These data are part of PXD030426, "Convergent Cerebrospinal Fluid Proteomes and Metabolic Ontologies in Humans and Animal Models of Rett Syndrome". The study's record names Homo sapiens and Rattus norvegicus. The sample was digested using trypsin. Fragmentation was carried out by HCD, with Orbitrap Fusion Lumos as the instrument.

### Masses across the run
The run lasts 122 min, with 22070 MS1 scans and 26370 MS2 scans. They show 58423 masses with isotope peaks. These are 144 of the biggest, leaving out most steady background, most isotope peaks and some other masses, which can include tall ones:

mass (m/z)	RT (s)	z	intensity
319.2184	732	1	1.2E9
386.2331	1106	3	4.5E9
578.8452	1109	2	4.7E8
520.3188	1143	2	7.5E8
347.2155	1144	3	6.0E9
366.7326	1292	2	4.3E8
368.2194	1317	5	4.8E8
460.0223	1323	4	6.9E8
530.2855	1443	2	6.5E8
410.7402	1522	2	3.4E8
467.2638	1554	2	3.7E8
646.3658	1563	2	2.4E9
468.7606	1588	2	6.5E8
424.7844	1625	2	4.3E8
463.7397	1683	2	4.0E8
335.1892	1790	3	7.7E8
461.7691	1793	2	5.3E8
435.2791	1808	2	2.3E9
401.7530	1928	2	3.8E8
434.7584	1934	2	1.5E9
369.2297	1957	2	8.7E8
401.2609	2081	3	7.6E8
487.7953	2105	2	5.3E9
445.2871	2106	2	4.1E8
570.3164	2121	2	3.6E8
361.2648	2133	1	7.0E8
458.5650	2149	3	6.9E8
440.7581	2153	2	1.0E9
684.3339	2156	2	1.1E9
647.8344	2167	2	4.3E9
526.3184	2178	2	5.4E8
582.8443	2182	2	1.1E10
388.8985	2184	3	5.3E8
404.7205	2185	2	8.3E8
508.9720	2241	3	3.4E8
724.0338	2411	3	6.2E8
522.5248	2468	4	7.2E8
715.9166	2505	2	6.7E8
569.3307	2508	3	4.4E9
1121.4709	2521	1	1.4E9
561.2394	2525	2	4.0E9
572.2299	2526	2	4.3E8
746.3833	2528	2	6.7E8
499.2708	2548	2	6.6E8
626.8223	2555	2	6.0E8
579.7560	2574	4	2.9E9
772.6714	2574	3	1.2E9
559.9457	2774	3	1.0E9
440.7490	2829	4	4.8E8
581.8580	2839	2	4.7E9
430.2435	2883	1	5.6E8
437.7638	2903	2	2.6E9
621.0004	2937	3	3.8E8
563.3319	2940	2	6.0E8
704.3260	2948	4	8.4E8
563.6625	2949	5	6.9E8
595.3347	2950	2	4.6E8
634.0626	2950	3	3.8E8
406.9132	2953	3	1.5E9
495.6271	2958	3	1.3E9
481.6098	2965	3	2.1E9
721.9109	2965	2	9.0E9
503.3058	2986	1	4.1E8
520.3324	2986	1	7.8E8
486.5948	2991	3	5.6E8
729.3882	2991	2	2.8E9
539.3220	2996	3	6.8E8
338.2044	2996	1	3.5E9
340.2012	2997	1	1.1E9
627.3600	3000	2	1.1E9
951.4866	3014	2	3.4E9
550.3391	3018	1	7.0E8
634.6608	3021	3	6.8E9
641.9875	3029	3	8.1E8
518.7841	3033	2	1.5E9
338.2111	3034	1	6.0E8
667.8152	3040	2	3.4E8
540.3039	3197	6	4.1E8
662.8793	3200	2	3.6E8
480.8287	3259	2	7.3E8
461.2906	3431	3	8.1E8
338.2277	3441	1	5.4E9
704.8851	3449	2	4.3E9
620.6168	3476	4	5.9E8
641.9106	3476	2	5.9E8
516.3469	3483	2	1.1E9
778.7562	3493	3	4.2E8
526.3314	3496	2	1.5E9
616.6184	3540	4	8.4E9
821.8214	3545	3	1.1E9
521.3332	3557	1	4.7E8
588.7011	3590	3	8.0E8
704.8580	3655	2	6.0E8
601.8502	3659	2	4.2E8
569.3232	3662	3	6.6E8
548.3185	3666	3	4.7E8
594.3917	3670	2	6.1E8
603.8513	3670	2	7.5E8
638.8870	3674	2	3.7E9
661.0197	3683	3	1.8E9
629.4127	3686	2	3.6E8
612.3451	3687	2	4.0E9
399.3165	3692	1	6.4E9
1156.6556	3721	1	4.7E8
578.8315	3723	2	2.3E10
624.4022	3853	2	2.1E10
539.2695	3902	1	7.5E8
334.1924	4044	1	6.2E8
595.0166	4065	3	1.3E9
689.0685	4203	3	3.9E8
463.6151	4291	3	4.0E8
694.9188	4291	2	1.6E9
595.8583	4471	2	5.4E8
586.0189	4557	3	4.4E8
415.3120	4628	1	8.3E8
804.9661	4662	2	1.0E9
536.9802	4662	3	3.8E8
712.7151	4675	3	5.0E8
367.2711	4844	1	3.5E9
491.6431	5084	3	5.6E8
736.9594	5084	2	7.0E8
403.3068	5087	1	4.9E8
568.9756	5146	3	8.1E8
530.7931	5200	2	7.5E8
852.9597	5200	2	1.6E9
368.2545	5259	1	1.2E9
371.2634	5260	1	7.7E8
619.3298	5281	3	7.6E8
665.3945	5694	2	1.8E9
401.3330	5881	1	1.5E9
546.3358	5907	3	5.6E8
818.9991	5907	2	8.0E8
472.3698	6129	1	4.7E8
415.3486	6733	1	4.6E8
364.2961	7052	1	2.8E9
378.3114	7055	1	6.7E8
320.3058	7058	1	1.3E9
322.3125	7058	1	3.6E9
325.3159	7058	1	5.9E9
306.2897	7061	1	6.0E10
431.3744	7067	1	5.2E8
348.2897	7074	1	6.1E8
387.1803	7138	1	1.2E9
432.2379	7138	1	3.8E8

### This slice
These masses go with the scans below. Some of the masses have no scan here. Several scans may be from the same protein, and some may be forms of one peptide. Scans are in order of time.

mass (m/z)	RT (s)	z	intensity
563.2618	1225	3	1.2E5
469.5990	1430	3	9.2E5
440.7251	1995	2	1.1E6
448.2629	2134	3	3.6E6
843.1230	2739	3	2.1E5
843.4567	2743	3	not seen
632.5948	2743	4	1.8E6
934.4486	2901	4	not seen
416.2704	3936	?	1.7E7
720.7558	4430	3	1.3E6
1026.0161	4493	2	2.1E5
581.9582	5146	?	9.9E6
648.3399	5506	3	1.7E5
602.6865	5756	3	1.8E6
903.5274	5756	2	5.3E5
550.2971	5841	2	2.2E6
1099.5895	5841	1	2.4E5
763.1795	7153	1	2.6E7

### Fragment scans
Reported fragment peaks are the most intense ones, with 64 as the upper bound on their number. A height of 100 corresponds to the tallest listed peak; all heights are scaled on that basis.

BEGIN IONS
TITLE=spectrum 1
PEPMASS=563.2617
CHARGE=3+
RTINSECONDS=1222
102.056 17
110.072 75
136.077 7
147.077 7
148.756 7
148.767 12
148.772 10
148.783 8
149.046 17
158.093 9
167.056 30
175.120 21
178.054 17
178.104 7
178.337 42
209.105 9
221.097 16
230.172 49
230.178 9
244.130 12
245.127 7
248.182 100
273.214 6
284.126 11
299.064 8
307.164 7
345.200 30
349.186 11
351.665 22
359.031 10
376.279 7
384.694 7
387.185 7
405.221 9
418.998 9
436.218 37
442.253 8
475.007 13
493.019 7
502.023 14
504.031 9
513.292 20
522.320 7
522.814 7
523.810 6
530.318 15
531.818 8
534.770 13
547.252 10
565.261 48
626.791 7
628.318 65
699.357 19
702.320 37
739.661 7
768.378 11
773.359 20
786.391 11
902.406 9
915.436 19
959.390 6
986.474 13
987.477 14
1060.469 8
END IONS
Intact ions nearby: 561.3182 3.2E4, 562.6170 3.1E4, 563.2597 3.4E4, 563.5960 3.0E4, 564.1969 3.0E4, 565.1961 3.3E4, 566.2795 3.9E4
Peak assignments:
y1	175.120
y3	349.186
y4	436.218
y5	565.261
y6	702.320
y6 2+	351.665
y7	773.359
y7 2+	387.185
y8	902.406
y10	1060.469
b1	345.200
b2	442.253
b3	513.292
b4	628.318
b5	699.357
b6	786.391
b7	915.436
b8	986.474
b10 2+	626.791
y1-NH3	158.093
y2-NH3	245.127
y5-H2O	547.252
b6-H2O	768.378
internal AH	209.105
internal PAD	284.126
imm. E	102.056
imm. H	110.072
cleaved tag	230.172
b8 iso1	987.477
ID: (tmt)-DPADASEAHESSSR
Confidence in the match: 99%

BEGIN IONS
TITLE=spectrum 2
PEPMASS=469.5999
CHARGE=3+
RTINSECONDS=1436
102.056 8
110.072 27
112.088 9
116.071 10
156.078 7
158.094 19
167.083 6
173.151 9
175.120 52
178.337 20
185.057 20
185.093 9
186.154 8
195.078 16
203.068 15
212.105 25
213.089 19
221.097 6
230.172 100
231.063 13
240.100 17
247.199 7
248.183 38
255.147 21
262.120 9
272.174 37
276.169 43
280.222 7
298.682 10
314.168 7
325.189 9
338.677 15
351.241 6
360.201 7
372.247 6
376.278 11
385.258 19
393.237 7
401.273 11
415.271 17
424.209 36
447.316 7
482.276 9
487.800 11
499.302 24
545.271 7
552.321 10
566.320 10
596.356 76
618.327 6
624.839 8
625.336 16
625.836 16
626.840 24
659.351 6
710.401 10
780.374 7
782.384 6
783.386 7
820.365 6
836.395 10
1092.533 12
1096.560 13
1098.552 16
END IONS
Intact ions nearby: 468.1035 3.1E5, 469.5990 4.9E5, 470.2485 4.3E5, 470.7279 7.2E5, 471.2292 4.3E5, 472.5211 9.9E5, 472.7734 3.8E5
Peak assignments: none
ID: no confident match

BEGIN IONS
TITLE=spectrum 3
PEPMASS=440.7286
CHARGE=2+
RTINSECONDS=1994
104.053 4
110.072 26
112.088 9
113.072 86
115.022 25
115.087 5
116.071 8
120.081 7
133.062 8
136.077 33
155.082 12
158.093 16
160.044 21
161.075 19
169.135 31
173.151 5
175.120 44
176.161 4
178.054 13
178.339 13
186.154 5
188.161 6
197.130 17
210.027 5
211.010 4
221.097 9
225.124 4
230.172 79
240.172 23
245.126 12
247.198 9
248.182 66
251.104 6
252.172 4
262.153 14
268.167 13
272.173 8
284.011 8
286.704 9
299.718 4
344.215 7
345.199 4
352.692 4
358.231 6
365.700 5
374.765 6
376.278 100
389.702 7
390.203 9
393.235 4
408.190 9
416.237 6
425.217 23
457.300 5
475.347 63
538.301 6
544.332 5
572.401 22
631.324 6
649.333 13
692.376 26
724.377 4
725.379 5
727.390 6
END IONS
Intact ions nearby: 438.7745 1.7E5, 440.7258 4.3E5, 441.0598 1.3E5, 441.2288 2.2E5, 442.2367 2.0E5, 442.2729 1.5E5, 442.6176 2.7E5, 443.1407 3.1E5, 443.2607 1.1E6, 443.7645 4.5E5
Peak assignments: none
ID: no peptide assigned

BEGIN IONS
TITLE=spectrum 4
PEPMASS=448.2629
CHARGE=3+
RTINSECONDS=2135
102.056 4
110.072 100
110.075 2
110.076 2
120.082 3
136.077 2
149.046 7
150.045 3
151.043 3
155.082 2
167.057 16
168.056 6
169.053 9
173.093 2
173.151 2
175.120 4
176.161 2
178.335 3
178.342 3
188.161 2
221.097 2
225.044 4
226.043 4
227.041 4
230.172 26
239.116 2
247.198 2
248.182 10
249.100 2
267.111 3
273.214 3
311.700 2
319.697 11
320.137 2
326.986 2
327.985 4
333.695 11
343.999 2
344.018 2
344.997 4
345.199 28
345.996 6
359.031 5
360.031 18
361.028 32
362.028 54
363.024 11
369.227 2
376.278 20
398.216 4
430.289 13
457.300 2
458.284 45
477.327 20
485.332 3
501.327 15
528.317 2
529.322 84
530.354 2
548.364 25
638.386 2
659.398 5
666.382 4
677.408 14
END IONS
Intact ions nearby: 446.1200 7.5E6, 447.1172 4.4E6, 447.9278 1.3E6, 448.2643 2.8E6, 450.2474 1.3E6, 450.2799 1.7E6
Peak assignments:
y1	376.278
y2	477.327
y3	548.364
y4	677.408
b1	345.199
b2	458.284
b3	529.322
b4	666.382
b4 2+	333.695
b5 2+	398.216
y3-H2O	530.354
y4-H2O	659.398
a2	430.289
a3	501.327
a4	638.386
internal AT-H2O	155.082
internal AT	173.093
internal HE-CO	239.116
internal HE-H2O	249.100
internal HE	267.111
imm. E	102.056
imm. H	110.072
cleaved tag	230.172
ID: (tmt)-DLAHEATK(tmt)
Confidence in the match: 99%

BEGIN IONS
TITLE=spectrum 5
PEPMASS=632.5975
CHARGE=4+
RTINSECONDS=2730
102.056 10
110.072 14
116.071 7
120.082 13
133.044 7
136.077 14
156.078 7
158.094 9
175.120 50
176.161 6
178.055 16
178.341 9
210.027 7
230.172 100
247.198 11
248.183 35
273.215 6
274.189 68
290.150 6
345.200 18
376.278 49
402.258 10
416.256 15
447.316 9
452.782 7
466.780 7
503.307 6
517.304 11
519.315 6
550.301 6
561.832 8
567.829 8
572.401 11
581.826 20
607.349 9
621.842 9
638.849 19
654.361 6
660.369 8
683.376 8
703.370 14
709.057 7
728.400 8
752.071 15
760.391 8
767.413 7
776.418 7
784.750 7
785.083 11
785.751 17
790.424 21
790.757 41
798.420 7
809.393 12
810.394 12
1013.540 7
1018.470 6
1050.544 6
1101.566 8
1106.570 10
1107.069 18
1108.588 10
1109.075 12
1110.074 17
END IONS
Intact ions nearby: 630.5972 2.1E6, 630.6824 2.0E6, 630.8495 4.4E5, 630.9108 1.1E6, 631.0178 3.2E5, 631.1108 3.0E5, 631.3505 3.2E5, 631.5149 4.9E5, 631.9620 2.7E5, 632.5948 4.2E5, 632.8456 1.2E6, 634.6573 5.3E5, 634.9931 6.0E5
Peak assignments:
y1	175.120
y2	274.189
y4	550.301
y7 2+	561.832
y9 2+	683.376
y11 2+	798.420
y14 3+	728.400
b1	345.200
b3 2+	416.256
b4 2+	466.780
b5 2+	517.304
b6 2+	581.826
b7 2+	638.849
b8 2+	703.370
b9 2+	760.391
b12 3+	709.057
b13 3+	752.071
y1-NH3	158.094
imm. E	102.056
imm. F	120.082
cleaved tag	230.172
ID: (tmt)-DK(tmt)ETTENENTK(tmt)FEVR
Confidence in the match: 99%

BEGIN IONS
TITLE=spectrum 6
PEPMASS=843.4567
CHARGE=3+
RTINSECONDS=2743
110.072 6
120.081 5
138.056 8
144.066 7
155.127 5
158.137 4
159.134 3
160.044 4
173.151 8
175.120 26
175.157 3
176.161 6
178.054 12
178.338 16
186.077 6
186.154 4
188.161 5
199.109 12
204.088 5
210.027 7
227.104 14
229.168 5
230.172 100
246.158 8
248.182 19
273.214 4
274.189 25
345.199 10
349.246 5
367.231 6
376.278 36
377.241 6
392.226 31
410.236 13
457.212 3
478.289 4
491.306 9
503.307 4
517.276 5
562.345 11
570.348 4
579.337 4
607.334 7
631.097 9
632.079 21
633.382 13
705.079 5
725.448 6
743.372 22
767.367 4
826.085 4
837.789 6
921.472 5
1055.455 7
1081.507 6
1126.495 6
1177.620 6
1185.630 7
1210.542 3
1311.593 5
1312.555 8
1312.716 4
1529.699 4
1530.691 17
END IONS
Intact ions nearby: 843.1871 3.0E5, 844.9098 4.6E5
Peak assignments:
y1	175.120
y2	274.189
b1	345.199
imm. F	120.081
cleaved tag	230.172
ID: (tmt)-DK(tmt)ETTENENTK(tmt)FEVR selected as M+1
Confidence in the match: 30%
Alternative assignments: (tmt)-DK(tmt)ETTEN(deam)ENTK(tmt)FEVR 5%

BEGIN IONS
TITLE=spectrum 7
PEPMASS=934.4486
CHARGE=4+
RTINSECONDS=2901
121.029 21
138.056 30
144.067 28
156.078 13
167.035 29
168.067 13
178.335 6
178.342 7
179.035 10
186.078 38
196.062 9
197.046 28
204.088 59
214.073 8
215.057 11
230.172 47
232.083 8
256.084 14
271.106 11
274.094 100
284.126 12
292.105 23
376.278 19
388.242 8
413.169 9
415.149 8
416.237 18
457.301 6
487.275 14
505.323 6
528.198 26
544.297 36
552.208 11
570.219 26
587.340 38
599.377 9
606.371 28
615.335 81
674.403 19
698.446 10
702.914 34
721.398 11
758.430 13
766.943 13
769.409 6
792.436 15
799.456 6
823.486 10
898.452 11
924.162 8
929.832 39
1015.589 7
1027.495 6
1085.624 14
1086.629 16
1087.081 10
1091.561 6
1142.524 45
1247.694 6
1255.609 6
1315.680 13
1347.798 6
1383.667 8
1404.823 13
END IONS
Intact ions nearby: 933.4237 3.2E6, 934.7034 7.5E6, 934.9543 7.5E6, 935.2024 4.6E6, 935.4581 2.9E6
Peak assignments:
y1	376.278
y2	505.323
y3	606.371
y4	721.398
y5	792.436
y8	1347.798
y8 2+	674.403
y9	1404.823
y9 2+	702.914
y10 2+	766.943
y11 2+	823.486
y16 2+	1087.081
b2	416.237
b3	487.275
b4	544.297
b5	615.335
b7	769.409
b8	898.452
b9	1027.495
b10	1142.524
b11	1255.609
b12	1383.667
b18 2+	1091.561
y10-NH3 2+	758.430
a2	388.242
a5	587.340
oxonium HexNAc fragment	138.056
oxonium HexNAc fragment	144.067
oxonium HexNAc-2H2O	168.067
oxonium HexNAc-H2O	186.078
oxonium HexNAc	204.088
oxonium NeuAc-H2O	274.094
oxonium NeuAc	292.105
Y0 3+	929.832
internal PGE	284.126
internal PGEE	413.169
internal PGEED	528.198
cleaved tag	230.172
ID: (tmt)-GEAGAPGEEDIQGPTK(tmt)ADTEK(tmt) and O-linked sugar of composition HexNAc1Hex1NeuAc2 (+947.323 Da), position not fixed by the fragments
Confidence in the match: 90%

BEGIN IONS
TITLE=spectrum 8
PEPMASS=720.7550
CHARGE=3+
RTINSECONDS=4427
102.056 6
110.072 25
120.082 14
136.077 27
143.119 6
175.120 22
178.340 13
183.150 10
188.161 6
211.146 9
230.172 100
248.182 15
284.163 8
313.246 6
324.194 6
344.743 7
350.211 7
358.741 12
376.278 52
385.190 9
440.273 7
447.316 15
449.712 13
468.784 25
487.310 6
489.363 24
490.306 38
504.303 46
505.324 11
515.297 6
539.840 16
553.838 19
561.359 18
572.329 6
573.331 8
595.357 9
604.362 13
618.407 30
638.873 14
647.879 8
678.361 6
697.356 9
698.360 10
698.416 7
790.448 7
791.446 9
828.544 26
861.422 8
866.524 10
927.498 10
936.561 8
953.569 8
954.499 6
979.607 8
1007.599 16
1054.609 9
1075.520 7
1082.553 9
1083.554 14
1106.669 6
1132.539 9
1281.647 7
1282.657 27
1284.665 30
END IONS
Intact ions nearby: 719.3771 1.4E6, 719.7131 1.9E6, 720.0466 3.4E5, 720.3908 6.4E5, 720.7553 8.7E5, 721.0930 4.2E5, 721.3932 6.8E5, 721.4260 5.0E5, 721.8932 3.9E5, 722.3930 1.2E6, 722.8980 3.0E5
Peak assignments:
y1	376.278
y2	489.363
y3	618.407
y5	866.524
y7	1054.609
b2 2+	358.741
b3 2+	440.273
b4	936.561
b4 2+	468.784
b5	1007.599
b5 2+	504.303
b6	1106.669
b6 2+	553.838
b7 2+	604.362
b8 2+	647.879
b7-H2O 2+	595.357
b8-H2O 2+	638.873
a5	979.607
imm. E	102.056
imm. F	120.082
imm. Y	136.077
cleaved tag	230.172
ID: (tmt)-K(tmt)EYGAVTSFTELK(tmt)
Confidence in the match: 99%

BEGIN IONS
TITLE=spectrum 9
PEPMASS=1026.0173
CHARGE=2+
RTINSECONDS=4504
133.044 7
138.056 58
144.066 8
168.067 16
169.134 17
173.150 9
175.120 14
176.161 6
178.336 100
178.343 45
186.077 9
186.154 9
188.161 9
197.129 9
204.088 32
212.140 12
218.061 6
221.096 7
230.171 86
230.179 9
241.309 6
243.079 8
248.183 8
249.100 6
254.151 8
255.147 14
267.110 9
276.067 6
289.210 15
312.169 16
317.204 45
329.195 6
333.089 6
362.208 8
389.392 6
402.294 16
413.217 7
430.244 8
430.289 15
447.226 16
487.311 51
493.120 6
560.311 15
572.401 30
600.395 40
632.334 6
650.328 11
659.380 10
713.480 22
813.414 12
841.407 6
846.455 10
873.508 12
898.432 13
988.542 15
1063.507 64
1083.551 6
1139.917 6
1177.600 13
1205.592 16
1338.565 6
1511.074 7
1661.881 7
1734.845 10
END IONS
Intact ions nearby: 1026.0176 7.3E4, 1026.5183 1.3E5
Peak assignments:
y1	175.120
y3	329.195
y4	430.244
y6	650.328
y8	846.455
y10	1063.507
y12	1338.565
y16	1734.845
b1	317.204
b2	430.289
b3	487.311
b4	600.395
b5	713.480
b6	873.508
b7	988.542
b9	1205.592
y2-NH3	255.147
y3-NH3	312.169
y4-NH3	413.217
a1	289.210
a2	402.294
a4	572.401
a9	1177.600
internal PVG	254.151
internal C(cam)DG	333.089
internal C(cam)DGC(cam)	493.120
imm. C(cam)	133.044
cleaved tag	230.171
ID: (tmt)-SLGLIC(cam)DGC(cam)PVGYTGPR
Confidence in the match: 99%

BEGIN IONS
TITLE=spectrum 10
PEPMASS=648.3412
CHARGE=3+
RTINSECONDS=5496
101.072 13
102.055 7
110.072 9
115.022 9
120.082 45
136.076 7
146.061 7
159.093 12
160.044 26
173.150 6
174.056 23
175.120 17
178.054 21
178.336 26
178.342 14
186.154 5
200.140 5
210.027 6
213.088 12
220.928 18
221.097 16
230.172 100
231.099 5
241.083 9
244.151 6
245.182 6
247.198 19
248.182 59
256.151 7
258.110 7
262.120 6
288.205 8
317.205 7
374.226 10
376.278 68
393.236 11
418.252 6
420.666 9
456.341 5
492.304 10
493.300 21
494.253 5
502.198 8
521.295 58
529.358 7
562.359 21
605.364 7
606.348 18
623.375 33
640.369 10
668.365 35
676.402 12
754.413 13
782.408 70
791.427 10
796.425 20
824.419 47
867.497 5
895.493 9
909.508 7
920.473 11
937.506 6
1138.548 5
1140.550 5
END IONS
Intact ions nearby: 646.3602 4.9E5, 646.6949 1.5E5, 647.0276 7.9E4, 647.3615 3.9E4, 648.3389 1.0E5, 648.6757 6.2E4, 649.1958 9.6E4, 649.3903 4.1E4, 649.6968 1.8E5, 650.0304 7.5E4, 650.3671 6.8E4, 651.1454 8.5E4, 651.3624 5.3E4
Peak assignments:
y1	376.278
y2	562.359
y3	676.402
y4	791.427
y5	920.473
b1	317.205
b2	374.226
b3	521.295
b4	668.365
b5	782.408
b6	895.493
a3	493.300
a4	640.369
a5	754.413
a6	867.497
imm. Q	101.072
imm. E	102.055
imm. F	120.082
imm. W	159.093
cleaved tag	230.172
ID: (tmt)-SGFFNLQEDNWK(tmt)
Confidence in the match: 99%

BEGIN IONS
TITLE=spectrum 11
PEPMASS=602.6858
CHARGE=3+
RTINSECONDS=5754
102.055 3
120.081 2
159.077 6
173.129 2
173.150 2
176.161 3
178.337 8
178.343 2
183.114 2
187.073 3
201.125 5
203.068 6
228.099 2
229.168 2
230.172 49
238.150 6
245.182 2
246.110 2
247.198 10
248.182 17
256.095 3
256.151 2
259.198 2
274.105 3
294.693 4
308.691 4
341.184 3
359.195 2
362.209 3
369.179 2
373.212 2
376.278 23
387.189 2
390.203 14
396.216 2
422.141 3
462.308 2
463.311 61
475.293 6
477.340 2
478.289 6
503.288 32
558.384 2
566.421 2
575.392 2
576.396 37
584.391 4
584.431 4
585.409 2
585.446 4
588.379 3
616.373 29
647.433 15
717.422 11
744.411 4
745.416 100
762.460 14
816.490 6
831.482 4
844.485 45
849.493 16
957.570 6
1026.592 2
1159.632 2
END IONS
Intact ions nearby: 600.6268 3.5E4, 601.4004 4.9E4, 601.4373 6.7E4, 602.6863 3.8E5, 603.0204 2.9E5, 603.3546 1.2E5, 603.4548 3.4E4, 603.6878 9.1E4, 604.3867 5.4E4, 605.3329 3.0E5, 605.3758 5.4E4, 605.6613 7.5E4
Peak assignments:
y1	376.278
y2	463.311
y3	576.396
y4	647.433
y5	762.460
y6	849.493
b1	390.203
b2	503.288
b3	616.373
b4	745.416
b5	844.485
b6	957.570
b8	1159.632
y3-H2O	558.384
y6-H2O	831.482
b7-H2O	1026.592
a1	362.209
a2	475.293
a3	588.379
a4	717.422
a5	816.490
internal N(deam)A-CO	159.077
internal LS-CO	173.129
internal LS-H2O	183.114
internal N(deam)A	187.073
internal LS	201.125
internal SN(deam)	203.068
internal SN(deam)A-H2O	256.095
internal SN(deam)A	274.105
internal LSN(deam)A	387.189
imm. E	102.055
cleaved tag	230.172
ID: (tmt)-C(cam)IIEVLSN(deam)ALSK(tmt)
Confidence in the match: 99%

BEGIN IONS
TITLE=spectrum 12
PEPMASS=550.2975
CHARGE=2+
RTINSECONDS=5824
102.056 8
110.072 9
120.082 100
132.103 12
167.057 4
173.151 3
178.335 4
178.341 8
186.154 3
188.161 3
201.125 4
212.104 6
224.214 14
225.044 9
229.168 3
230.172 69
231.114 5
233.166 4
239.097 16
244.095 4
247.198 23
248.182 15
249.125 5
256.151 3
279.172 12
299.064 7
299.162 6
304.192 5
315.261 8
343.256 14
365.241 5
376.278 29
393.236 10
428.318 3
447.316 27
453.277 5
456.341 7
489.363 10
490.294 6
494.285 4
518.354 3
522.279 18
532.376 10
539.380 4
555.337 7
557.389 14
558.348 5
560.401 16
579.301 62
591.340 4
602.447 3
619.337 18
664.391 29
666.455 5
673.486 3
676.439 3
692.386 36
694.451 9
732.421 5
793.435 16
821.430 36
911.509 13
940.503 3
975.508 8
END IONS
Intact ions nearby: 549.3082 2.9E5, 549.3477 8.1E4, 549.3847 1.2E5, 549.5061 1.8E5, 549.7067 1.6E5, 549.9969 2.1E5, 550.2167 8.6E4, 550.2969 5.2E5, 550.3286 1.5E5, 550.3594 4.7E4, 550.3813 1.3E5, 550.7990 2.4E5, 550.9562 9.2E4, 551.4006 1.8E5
Peak assignments:
y1	132.103
y2	279.172
b1	393.236
b2	522.279
b3	579.301
b4	692.386
b5	821.430
a1	365.241
a2	494.285
a4	664.391
a5	793.435
imm. E	102.056
imm. F	120.082
cleaved tag	230.172
ID: (tmt)-YEGIEFI
Confidence in the match: 98%
Looks chimeric with: (tmt)-IM(ox)ELQDILAK(tmt), 3+, precursor 550.00. Ions: y1 376.278, y2 447.316, b2 490.294, y3 560.401, b3 619.337, y4 673.486, b4 732.421, b6 975.508

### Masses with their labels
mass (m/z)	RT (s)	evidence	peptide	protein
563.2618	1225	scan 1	(tmt)-DPADASEAHESSSR	CHGB
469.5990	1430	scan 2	no label	-
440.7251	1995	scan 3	no label	-
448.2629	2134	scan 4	(tmt)-DLAHEATK(tmt)	LAMA2
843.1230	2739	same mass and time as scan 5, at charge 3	(tmt)-DK(tmt)ETTENENTK(tmt)FEVR	CHGB
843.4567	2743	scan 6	(tmt)-DK(tmt)ETTENENTK(tmt)FEVR selected as M+1 (only a guess)	CHGB, if the peptide is right
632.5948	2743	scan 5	(tmt)-DK(tmt)ETTENENTK(tmt)FEVR	CHGB
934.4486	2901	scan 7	(tmt)-GEAGAPGEEDIQGPTK(tmt)ADTEK(tmt) and O-linked sugar of composition HexNAc1Hex1NeuAc2 (+947.323 Da), position not fixed by the fragments	CHGB
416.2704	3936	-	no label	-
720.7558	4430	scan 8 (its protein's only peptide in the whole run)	(tmt)-K(tmt)EYGAVTSFTELK(tmt)	TGFBR3 (rests on one peptide)
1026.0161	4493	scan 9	(tmt)-SLGLIC(cam)DGC(cam)PVGYTGPR	LAMA2
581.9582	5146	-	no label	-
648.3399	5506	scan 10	(tmt)-SGFFNLQEDNWK(tmt)	LAMA2
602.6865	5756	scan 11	(tmt)-C(cam)IIEVLSN(deam)ALSK(tmt)	CHGB
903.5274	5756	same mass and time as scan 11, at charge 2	(tmt)-C(cam)IIEVLSN(deam)ALSK(tmt)	CHGB
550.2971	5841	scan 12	(tmt)-YEGIEFI	CANT1
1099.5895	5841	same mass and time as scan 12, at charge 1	(tmt)-YEGIEFI	CANT1
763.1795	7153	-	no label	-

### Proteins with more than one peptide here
- Scans 1, 5, 7 and 11: 4 peptides of Secretogranin-1 (CHGB, P05060, Homo sapiens). These scans cover residues 36-47, 70-84 and 88-122 of its 677 residues. Scan 6 may belong here too.
- Scans 4, 9 and 10: 3 peptides of Laminin subunit alpha-2 (LAMA2, P24043, Homo sapiens). These scans cover residues 502-513, 827-843 and 1947-1954 of its 3122 residues.